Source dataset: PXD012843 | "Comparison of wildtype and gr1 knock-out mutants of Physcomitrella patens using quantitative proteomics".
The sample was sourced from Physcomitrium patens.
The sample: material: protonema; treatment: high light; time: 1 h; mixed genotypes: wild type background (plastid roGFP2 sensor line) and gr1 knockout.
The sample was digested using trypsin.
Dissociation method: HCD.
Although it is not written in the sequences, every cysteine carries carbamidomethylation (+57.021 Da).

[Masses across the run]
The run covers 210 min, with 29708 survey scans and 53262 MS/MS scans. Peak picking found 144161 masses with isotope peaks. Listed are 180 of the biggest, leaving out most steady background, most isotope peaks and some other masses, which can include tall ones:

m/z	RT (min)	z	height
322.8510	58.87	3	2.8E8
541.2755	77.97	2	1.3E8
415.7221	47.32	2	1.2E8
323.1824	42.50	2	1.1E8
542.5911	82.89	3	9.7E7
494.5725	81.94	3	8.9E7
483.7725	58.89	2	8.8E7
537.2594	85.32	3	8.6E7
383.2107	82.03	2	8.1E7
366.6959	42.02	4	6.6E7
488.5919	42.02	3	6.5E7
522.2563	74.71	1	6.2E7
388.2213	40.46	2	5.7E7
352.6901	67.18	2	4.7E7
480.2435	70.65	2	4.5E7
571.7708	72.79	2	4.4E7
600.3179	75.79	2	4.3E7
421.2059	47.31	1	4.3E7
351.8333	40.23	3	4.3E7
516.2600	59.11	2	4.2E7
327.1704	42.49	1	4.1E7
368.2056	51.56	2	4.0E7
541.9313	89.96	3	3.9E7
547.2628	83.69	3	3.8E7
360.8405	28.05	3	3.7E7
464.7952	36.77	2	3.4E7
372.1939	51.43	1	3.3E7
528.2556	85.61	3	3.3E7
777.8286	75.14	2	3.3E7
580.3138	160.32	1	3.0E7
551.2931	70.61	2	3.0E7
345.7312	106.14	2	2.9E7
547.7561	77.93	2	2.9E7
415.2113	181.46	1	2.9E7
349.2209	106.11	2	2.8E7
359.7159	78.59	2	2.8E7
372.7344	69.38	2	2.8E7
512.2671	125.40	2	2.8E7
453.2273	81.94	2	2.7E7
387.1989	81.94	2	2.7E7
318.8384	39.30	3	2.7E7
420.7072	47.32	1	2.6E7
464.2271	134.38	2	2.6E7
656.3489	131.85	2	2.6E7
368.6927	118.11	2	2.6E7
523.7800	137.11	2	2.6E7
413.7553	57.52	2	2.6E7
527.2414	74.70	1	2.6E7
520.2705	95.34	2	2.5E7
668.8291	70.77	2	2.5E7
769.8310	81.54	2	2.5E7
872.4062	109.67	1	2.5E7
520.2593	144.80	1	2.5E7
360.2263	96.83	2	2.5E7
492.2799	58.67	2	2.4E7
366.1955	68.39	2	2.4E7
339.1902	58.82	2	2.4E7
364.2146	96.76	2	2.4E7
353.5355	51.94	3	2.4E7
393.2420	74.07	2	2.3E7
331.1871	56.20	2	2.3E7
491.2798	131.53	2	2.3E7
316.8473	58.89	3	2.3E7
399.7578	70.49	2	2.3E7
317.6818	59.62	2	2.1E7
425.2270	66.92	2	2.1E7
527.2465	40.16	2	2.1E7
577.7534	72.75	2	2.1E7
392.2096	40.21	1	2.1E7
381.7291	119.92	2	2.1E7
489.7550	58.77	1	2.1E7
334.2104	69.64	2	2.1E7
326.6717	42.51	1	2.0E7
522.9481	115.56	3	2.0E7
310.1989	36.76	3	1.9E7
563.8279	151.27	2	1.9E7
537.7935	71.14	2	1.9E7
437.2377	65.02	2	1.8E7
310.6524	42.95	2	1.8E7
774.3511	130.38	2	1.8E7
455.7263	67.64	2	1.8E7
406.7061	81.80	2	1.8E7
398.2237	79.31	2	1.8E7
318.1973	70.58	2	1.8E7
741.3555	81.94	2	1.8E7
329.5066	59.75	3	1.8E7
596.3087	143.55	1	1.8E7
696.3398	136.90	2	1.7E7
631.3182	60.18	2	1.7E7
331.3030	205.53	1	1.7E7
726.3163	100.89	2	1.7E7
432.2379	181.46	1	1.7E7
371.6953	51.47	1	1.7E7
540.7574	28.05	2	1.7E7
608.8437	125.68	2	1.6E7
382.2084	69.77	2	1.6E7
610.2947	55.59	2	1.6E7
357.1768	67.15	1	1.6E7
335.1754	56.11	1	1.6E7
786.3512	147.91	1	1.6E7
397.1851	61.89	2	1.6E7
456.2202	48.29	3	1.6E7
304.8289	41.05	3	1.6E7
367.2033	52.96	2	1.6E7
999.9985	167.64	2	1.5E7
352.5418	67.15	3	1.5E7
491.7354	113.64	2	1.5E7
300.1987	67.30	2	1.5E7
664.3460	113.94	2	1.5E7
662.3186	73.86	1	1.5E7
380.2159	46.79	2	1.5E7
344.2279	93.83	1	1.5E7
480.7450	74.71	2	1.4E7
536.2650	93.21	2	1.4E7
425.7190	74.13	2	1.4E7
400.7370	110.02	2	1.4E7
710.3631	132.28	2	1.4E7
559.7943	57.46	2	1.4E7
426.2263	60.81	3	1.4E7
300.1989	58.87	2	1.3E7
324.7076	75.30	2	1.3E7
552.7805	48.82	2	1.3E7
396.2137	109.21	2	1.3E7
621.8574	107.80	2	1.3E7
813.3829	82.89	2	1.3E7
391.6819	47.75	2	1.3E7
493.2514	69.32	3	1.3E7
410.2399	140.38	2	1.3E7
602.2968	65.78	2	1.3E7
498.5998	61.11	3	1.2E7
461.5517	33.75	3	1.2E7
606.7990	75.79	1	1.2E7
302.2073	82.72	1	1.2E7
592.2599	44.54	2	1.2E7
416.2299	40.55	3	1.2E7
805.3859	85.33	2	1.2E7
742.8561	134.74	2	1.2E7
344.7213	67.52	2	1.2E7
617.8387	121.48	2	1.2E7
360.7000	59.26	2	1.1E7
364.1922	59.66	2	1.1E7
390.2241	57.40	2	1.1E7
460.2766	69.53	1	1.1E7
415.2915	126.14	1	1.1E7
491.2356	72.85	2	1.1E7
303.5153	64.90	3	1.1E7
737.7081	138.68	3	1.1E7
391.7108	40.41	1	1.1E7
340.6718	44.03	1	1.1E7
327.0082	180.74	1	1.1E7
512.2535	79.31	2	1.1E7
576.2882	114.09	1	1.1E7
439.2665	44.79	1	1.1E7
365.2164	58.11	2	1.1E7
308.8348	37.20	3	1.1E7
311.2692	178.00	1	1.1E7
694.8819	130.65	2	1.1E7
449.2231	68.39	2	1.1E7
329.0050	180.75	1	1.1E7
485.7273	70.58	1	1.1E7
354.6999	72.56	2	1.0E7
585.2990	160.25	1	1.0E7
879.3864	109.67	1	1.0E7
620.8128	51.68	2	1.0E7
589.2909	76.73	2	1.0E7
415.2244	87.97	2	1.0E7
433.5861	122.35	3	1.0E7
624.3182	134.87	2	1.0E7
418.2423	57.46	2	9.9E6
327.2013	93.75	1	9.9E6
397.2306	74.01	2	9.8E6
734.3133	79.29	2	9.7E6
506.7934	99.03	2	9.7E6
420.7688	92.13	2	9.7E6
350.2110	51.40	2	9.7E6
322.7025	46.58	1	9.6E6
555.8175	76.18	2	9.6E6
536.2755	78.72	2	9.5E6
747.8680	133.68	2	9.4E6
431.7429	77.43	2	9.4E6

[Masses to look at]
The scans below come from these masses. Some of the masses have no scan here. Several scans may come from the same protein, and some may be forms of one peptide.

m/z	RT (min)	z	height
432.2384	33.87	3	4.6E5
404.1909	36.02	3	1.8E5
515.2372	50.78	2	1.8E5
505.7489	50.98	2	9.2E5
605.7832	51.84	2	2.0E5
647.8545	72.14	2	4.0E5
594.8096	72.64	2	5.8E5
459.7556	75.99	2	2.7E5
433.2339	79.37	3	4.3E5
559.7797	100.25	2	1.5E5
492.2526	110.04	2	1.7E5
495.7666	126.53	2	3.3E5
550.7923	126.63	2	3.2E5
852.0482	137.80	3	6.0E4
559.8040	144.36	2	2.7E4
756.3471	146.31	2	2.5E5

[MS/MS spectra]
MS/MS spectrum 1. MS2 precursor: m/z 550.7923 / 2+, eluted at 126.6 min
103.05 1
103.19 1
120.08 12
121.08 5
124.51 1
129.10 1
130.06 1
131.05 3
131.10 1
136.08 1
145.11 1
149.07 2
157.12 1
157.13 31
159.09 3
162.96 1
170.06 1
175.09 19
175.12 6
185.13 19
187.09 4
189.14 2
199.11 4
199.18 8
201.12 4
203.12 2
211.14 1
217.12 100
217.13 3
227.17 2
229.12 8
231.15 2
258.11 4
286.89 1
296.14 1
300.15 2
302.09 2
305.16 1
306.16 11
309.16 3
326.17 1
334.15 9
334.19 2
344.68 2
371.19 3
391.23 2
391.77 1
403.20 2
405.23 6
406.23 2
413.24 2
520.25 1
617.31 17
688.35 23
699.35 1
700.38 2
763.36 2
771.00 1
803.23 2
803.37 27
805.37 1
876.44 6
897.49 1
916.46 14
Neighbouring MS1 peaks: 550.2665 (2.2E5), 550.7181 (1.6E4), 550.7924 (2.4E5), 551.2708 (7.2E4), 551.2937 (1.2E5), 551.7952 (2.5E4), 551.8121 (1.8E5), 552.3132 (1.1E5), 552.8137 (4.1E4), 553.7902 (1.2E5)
Explained peaks: 157.13 (a2), 803.37 (y7), 688.35 (y6), 185.13 (b2), 617.31 (y5), 916.46 (y8), 405.23 (y3), 175.12 (y1), 309.16 (y5 2+), 344.68 (y6 2+), 300.15 (y5-H2O 2+), 413.24 (b4), 520.25 (y4)
Sequence: ALIDAPDMVR - secure
From: Large ribosomal subunit protein eL14 domain-containing protein (LOC112273672, A0A7I3ZE60)

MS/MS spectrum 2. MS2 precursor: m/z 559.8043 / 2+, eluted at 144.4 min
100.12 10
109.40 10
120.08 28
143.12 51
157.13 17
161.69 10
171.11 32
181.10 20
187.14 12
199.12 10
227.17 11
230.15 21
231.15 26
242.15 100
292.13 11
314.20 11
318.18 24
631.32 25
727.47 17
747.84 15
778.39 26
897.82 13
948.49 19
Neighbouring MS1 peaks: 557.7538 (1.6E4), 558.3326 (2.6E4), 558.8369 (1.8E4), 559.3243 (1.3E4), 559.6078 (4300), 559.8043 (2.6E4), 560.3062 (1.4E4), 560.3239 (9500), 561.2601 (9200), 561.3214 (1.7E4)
Explained peaks: 242.15 (b3), 143.12 (a2), 171.11 (b2), 120.08 (imm(F)), 778.39 (y6), 631.32 (y5), 318.18 (internal-AVF), 948.49 (y8)
Sequence: AVAVFPDFPR - probable
From: AMP-dependent synthetase/ligase domain-containing protein (LOC112282561, A9T5L2)

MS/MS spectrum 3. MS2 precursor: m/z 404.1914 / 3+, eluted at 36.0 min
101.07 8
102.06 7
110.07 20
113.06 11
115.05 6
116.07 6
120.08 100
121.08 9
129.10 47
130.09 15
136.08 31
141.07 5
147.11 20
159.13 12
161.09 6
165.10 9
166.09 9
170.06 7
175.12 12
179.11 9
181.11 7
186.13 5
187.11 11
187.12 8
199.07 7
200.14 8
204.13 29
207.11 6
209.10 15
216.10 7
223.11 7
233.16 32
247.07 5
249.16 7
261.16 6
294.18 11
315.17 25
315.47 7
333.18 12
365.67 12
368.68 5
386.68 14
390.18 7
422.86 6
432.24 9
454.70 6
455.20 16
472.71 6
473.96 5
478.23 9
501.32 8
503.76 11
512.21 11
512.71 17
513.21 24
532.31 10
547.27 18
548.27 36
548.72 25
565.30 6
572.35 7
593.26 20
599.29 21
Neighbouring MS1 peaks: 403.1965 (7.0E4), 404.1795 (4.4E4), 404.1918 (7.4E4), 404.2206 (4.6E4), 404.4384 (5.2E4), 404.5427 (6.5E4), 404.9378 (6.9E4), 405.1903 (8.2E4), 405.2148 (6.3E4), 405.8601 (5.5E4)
Explained peaks: 129.10 (y1-H2O), 136.08 (imm(Y)), 204.13 (y2), 315.17 (y3-H2O), 593.26 (b5), 147.11 (y1), 547.27 (y5), 130.09 (y1-NH3), 333.18 (y3), 187.11 (y2-NH3), 432.24 (y4), 478.23 (b4), 200.14 (b2), 102.06 (imm(E)), 186.13 (y2-H2O)
Sequence: KAYDDADVEGK - secure
From: Large ribosomal subunit protein eL14 domain-containing protein (LOC112273672, A0A7I3ZE60)

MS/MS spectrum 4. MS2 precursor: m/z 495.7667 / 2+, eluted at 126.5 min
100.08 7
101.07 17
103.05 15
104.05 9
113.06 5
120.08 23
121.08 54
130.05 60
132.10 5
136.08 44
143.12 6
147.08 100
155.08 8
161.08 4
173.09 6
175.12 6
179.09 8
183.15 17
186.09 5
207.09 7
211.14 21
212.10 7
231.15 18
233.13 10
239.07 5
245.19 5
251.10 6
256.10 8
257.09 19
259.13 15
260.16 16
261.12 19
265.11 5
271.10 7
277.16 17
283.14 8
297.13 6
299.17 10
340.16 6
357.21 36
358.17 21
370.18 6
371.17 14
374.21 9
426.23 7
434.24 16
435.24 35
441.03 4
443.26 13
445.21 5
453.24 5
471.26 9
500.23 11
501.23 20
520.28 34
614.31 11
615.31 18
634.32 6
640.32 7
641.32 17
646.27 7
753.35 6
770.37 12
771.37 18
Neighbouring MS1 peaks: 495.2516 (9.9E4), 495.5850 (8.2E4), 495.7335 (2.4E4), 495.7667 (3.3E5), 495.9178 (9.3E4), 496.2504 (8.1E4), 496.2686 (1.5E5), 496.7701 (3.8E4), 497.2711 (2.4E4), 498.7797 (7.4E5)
Explained peaks: 147.08 (y1), 130.05 (y1-NH3), 136.08 (imm(Y)), 357.21 (y3), 520.28 (y4), 358.17 (b4), 101.07 (imm(Q)), 260.16 (y2), 443.26 (a5), 299.17 (internal-QGI), 471.26 (b5), 374.21 (internal-IYP), 283.14 (b3-H2O), 155.08 (b2-H2O), 173.09 (b2), 634.32 (b6), 340.16 (b4-H2O), 453.24 (b5-H2O)
Sequence: ATQGIYPLQ - secure
From: Small ribosomal subunit protein eS1 (LOC112275360, A9SLV9)

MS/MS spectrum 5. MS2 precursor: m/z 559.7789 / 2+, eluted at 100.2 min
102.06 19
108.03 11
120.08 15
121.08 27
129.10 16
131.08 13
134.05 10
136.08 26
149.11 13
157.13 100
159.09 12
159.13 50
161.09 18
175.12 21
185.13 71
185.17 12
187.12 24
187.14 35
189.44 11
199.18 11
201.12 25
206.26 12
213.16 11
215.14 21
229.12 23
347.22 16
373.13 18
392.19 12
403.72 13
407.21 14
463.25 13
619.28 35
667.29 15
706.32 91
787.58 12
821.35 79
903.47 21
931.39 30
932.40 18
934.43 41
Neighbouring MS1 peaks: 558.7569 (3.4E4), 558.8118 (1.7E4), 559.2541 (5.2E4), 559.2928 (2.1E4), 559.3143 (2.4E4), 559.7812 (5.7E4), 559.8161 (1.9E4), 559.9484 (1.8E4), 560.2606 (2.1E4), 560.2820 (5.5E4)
Explained peaks: 157.13 (a2), 706.32 (y6), 821.35 (y7), 185.13 (b2), 934.43 (y8), 619.28 (y5), 201.12 (internal-ID-CO), 229.12 (internal-ID), 175.12 (y1), 407.21 (y3)
Sequence: ALIDSPDMTR - secure
From: Large ribosomal subunit protein eL14 domain-containing protein (LOC112275530, A0A2K1IKD0)

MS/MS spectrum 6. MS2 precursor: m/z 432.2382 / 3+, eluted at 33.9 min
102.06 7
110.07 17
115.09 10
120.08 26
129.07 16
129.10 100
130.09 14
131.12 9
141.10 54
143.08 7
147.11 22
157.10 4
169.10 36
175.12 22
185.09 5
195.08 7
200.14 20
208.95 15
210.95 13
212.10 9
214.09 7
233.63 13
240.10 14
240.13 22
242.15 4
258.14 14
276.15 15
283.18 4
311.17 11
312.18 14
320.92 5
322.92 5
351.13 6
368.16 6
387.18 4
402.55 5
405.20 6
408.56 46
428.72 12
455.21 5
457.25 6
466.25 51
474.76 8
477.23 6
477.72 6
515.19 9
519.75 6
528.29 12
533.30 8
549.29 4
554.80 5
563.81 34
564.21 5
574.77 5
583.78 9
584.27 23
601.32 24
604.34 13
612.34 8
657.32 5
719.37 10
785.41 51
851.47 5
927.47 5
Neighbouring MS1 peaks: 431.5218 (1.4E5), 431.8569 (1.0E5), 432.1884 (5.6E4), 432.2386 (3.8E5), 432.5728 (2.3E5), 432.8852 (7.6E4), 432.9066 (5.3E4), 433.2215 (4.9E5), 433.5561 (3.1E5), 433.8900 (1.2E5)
Explained peaks: 129.10 (y1-H2O), 141.10 (a2), 785.41 (y7), 408.56 (y12 3+), 169.10 (b2), 563.81 (y11 2+), 601.32 (y5), 240.13 (b3), 147.11 (y1), 276.15 (y2), 258.14 (y2-H2O), 130.09 (y1-NH3), 528.29 (y10 2+), 311.17 (b4), 612.34 (y12 2+), 102.06 (imm(E)), 405.20 (y3), 457.25 (y8 2+), 554.80 (y11-H2O 2+), 283.18 (a4), 387.18 (y3-H2O)
Sequence: APAAAKPSPVEEK - secure
From: Dihydrolipoamide acetyltransferase component of pyruvate dehydrogenase complex (LOC112290852, A0A2K1JML4)

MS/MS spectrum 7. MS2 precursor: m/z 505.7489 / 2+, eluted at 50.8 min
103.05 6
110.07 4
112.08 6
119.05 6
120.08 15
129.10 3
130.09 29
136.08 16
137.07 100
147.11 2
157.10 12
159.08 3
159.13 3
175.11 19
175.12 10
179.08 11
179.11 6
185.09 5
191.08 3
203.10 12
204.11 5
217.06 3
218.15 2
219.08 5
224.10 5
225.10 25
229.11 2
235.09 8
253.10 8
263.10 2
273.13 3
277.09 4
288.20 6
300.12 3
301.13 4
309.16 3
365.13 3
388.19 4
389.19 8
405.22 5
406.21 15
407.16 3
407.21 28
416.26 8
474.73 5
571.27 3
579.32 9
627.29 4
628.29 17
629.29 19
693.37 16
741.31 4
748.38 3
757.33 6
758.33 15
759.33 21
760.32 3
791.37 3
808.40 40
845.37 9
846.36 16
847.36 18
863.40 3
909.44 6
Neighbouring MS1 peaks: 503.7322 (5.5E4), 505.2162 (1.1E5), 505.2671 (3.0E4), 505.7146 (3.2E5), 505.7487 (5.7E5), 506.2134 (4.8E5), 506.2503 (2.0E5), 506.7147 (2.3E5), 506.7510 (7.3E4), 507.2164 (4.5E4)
Explained peaks: 808.40 (y6), 175.11 (a2), 693.37 (y5), 136.08 (imm(Y)), 203.10 (b2), 175.12 (y1), 579.32 (y4), 416.26 (y3), 909.44 (y7), 288.20 (y2), 185.09 (b2-H2O), 405.22 (internal-YQL), 791.37 (y6-NH3), 300.12 (b3-H2O)
Sequence: TTDNYQLR - uncertain; alternatively TTDNYQIR - uncertain
Mass alone cannot separate the I and L versions.
From: Small ribosomal subunit protein eS1 (LOC112275360, A9SLV9)

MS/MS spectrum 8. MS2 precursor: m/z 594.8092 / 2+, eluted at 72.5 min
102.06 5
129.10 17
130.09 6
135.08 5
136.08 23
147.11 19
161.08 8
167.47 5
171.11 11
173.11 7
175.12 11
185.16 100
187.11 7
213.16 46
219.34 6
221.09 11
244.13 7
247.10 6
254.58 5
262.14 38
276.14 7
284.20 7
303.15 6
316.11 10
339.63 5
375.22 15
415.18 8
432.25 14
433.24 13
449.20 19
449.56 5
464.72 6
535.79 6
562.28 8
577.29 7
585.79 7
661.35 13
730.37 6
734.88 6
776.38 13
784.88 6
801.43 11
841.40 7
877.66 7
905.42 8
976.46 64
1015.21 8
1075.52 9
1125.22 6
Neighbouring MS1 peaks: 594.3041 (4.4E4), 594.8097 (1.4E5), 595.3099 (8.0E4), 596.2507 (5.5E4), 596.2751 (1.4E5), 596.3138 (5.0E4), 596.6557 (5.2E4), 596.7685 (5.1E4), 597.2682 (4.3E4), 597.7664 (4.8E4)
Explained peaks: 185.16 (a2), 976.46 (y10), 213.16 (b2), 147.11 (y1), 129.10 (y1-H2O), 661.35 (y7), 776.38 (y8), 433.24 (y5), 171.11 (internal-VA), 316.11 (internal-AED), 1075.52 (y11), 562.28 (y6), 415.18 (internal-VAED), 905.42 (y9), 187.11 (y2-NH3), 284.20 (b3), 130.09 (y1-NH3), 102.06 (imm(E))
Sequence: IVAEDVEASAGK - secure
From: Dihydrolipoamide acetyltransferase component of pyruvate dehydrogenase complex (LOC112290852, A0A2K1JML4)

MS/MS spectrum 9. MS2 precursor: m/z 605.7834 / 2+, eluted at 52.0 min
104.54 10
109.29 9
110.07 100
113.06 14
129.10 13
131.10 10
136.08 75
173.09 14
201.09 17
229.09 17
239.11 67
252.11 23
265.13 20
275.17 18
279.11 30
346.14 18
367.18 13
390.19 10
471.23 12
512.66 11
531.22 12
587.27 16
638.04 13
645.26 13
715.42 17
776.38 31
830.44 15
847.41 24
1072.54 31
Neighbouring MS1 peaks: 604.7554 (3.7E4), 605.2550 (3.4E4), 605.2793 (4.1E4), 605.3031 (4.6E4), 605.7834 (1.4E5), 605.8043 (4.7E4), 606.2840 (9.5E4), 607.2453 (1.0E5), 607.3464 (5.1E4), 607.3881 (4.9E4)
Explained peaks: 136.08 (imm(Y)), 776.38 (y7), 847.41 (y8), 275.17 (y2), 346.14 (b3-H2O), 201.09 (b2), 173.09 (a2), 129.10 (y1-H2O), 390.19 (y3)
Sequence: EAYASAEVDQK - secure
From: Large ribosomal subunit protein eL14 domain-containing protein (LOC112275530, A0A2K1IKD0)

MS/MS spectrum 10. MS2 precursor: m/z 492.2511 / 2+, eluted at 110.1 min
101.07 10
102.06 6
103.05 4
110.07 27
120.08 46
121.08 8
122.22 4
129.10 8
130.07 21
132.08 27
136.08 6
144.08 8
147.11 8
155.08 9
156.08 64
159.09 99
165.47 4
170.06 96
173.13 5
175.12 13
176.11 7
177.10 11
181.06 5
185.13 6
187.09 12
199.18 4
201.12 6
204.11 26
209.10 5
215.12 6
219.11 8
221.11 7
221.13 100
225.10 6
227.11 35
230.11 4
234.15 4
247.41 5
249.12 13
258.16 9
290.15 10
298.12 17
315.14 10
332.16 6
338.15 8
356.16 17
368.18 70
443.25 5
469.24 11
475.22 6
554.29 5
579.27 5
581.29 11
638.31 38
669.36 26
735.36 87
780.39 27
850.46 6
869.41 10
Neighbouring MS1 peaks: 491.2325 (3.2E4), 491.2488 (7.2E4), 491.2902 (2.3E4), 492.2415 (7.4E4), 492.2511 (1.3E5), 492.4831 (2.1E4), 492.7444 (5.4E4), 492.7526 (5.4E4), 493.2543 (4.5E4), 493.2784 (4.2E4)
Explained peaks: 159.09 (imm(W)), 156.08 (y1), 227.11 (y2), 780.39 (y7-NH3), 110.07 (imm(H)), 669.36 (y6), 298.12 (b2-NH3), 356.16 (y3), 469.24 (y4), 315.14 (b2), 101.07 (imm(Q)), 338.15 (y3-H2O), 102.06 (imm(E)), 443.25 (internal-SLIE), 209.10 (y2-H2O)
Sequence: WQSLIEAH - secure
From: Small ribosomal subunit protein eS1 (LOC112275360, A9SLV9)

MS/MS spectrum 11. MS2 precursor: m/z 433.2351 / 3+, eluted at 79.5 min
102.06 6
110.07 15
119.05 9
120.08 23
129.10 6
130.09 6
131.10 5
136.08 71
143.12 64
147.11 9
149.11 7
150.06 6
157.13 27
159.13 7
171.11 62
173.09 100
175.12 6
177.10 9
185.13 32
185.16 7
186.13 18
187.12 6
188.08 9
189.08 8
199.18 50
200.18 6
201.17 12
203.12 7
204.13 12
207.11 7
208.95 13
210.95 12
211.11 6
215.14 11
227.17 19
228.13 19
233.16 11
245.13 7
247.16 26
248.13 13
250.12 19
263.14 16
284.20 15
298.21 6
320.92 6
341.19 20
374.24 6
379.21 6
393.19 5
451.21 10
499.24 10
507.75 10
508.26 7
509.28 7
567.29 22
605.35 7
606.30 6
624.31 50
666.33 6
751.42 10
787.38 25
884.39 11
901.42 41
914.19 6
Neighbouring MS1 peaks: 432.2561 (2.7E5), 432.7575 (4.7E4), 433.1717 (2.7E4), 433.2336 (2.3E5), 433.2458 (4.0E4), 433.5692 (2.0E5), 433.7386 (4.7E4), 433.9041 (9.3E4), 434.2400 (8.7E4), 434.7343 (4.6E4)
Explained peaks: 136.08 (imm(Y)), 143.12 (a2), 171.11 (b2), 624.31 (y6), 199.18 (internal-LI-CO), 901.42 (y8), 185.13 (internal-AL), 157.13 (internal-AL-CO), 787.38 (y7), 567.29 (y5), 341.19 (y3), 228.13 (internal-IN), 227.17 (internal-LI), 110.07 (imm(H)), 284.20 (b3), 204.13 (y2), 884.39 (y8-NH3), 507.75 (y9 2+), 451.21 (y8 2+), 499.24 (y9-NH3 2+), 147.11 (y1), 102.06 (imm(E)), 130.09 (y1-NH3), 298.21 (internal-ALI), 129.10 (y1-H2O), 606.30 (y6-H2O)
Sequence: VALINYGPEHGK - secure
From: Large ribosomal subunit protein eL14 domain-containing protein (LOC112273672, A0A7I3ZE60)

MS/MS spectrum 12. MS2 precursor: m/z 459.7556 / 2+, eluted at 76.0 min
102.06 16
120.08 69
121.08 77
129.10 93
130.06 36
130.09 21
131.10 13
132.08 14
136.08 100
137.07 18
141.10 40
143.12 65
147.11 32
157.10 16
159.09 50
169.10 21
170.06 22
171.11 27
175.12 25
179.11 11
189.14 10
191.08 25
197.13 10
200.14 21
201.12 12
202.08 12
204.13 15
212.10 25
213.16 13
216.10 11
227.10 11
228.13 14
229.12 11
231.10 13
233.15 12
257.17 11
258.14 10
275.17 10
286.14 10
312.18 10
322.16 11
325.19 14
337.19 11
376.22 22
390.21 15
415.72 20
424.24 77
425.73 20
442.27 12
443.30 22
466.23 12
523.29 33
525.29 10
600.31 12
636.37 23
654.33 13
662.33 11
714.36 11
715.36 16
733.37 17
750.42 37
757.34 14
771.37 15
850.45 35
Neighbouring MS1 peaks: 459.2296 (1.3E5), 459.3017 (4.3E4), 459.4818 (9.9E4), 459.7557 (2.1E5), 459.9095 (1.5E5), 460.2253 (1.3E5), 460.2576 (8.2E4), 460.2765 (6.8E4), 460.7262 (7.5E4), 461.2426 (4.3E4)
Explained peaks: 129.10 (y1-H2O), 424.24 (y7 2+), 120.08 (imm(F)), 141.10 (a2), 750.42 (y6), 523.29 (y4), 147.11 (y1), 636.37 (y5), 376.22 (y3), 130.09 (y1-NH3), 169.10 (b2), 415.72 (y7-NH3 2+), 325.19 (internal-PNI), 525.29 (b5-H2O), 258.14 (y2-NH3), 275.17 (y2)
Sequence: APNIFTQK - secure
From: Small ribosomal subunit protein eS1 (LOC112275360, A9SLV9)

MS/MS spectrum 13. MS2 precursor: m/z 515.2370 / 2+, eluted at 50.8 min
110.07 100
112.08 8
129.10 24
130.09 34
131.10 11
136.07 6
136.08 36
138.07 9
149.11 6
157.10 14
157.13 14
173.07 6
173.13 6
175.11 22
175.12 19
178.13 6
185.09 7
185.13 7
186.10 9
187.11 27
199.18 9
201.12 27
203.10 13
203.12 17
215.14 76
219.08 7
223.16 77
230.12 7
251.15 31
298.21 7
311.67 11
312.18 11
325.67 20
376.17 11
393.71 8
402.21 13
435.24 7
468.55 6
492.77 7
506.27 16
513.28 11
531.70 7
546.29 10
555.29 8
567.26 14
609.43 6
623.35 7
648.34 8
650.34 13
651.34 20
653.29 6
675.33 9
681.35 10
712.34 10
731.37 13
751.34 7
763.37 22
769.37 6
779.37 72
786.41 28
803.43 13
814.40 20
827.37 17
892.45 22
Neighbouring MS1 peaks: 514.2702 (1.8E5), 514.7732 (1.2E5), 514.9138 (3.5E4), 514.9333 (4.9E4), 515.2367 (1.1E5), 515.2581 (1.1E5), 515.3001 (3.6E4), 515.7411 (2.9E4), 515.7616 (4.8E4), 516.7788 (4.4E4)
Explained peaks: 136.08 (imm(Y)), 763.37 (y6-CH4SO), 175.11 (a2), 175.12 (y1), 827.37 (y6), 203.10 (b2), 712.34 (y5), 648.34 (y5-CH4SO), 435.24 (y3), 185.09 (b2-H2O)
Sequence: TTDNYM(+15.99)IR - outside chance; alternatively TTDNYM(+15.99)LR - outside chance
Mass alone cannot separate the I and L versions.
From: a variant or close relative of Small ribosomal subunit protein eS1 (LOC112275360, A9SLV9), if the peptide is right

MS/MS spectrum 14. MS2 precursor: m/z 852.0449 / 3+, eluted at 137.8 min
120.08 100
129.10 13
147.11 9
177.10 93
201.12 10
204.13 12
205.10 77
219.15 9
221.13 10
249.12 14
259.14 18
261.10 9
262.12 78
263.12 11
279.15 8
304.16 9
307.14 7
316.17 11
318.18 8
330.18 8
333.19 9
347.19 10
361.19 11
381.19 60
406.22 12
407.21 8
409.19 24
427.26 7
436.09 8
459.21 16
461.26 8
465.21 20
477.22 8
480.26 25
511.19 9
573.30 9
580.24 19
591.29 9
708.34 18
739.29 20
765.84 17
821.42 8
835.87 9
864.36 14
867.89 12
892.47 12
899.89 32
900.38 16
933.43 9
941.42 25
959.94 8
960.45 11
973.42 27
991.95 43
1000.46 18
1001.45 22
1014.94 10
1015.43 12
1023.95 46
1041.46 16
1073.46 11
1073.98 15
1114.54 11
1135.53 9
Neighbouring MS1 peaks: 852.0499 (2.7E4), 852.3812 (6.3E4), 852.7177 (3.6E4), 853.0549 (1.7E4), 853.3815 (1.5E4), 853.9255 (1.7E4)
Explained peaks: 120.08 (imm(F)), 177.10 (a2), 262.12 (b3), 205.10 (b2), 381.19 (a4), 1023.95 (y18 2+), 899.89 (y16 2+), 973.42 (y17 2+), 941.42 (y17-CH4SO 2+), 409.19 (b4), 465.21 (y4), 580.24 (y5), 708.34 (y6), 864.36 (y15 2+), 249.12 (internal-TF), 129.10 (y1-H2O), 867.89 (y16-CH4SO 2+), 204.13 (y2), 1015.43 (y18-NH3 2+), 892.47 (y8), 1073.46 (y19 2+), 201.12 (internal-VT), 221.13 (internal-TF-CO), 1014.94 (y18-H2O 2+), 1135.53 (y10), 147.11 (y1), 304.16 (internal-GFV), 591.29 (b6-H2O), 821.42 (y7), 318.18 (y3)
Sequence: GFGFVTFADENSM(+15.99)NEAIKDM(+15.99)NGK - secure
From: Glycine-rich RNA-binding protein (PpGRP2, Q8LPB1)

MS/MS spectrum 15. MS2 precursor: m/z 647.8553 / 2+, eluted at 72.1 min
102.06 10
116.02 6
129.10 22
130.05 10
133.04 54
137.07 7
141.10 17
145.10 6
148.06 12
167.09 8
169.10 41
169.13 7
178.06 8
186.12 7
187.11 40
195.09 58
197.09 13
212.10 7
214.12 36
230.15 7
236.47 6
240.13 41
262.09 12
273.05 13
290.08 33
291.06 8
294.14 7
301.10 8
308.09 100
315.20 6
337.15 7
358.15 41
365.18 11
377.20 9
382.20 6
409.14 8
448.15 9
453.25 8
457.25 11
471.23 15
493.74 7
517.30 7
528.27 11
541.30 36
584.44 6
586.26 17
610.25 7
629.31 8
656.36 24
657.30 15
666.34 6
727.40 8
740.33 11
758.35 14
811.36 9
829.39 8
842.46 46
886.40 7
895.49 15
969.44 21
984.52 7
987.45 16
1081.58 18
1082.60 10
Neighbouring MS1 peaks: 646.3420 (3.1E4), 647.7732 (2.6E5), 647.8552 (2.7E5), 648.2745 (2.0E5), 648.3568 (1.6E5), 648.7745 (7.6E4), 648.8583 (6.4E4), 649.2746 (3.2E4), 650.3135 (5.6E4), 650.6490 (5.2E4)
Same neutral mass as scan 6, in a different charge state, but 38 min later. Recurring here: that scan's b2, b3 and y8 2+.
Explained peaks: 169.10 (b2), 240.13 (b3), 129.10 (y1-H2O), 141.10 (a2), 895.49 (y8-H2O), 457.25 (y8 2+), 102.06 (imm(E)), 984.52 (y9), 382.20 (b5)
Sequence: APAAAKPSPVEEK - probable
From: Dihydrolipoamide acetyltransferase component of pyruvate dehydrogenase complex (LOC112290852, A0A2K1JML4)

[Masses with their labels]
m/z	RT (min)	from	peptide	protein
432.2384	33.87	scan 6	APAAAKPSPVEEK	Dihydrolipoamide acetyltransferase component of pyruvate dehydrogenase complex (A0A2K1JML4)
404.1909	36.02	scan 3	KAYDDADVEGK	Large ribosomal subunit protein eL14 domain-containing protein (A0A7I3ZE60)
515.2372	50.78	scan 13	TTDNYM(+15.99)IR (only a guess)	a variant or close relative of Small ribosomal subunit protein eS1 (A9SLV9), if the peptide is right
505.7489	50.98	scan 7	TTDNYQLR (I or L uncertain)	Small ribosomal subunit protein eS1 (A9SLV9)
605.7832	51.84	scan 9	EAYASAEVDQK	Large ribosomal subunit protein eL14 domain-containing protein (A0A2K1IKD0)
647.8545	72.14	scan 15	APAAAKPSPVEEK	Dihydrolipoamide acetyltransferase component of pyruvate dehydrogenase complex (A0A2K1JML4)
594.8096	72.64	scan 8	IVAEDVEASAGK	Dihydrolipoamide acetyltransferase component of pyruvate dehydrogenase complex (A0A2K1JML4)
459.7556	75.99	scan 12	APNIFTQK	Small ribosomal subunit protein eS1 (A9SLV9)
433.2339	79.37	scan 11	VALINYGPEHGK	Large ribosomal subunit protein eL14 domain-containing protein (A0A7I3ZE60)
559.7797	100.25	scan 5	ALIDSPDMTR	Large ribosomal subunit protein eL14 domain-containing protein (A0A2K1IKD0)
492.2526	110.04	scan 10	WQSLIEAH	Small ribosomal subunit protein eS1 (A9SLV9)
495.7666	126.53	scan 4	ATQGIYPLQ	Small ribosomal subunit protein eS1 (A9SLV9)
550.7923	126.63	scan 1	ALIDAPDMVR	Large ribosomal subunit protein eL14 domain-containing protein (A0A7I3ZE60)
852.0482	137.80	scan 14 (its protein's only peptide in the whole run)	GFGFVTFADENSM(+15.99)NEAIKDM(+15.99)NGK	PpGRP2 (rests on one peptide)
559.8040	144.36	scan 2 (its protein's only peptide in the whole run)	AVAVFPDFPR	AMP-dependent synthetase/ligase domain-containing protein (A9T5L2) (rests on one peptide)
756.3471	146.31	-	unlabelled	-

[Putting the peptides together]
- Scans 1, 3 and 11: 3 peptides of Large ribosomal subunit protein eL14 domain-containing protein (LOC112273672, A0A7I3ZE60). These scans cover residues 67-78, 91-100 and 129-139 of its 189 residues.
- Scans 4, 7, 10 and 12: 4 peptides of Small ribosomal subunit protein eS1 (LOC112275360, A9SLV9). These scans cover residues 34-41, 117-124, 129-136 and 200-208 of its 263 residues. Scan 13 may belong here too.
- Scans 5 and 9: 2 peptides of Large ribosomal subunit protein eL14 domain-containing protein (LOC112275530, A0A2K1IKD0). These scans cover residues 65-74 and 103-113 of its 163 residues.
- Scans 6, 8 and 15: 2 peptides of Dihydrolipoamide acetyltransferase component of pyruvate dehydrogenase complex (LOC112290852, A0A2K1JML4). These scans cover residues 146-158 and 220-231 of its 490 residues.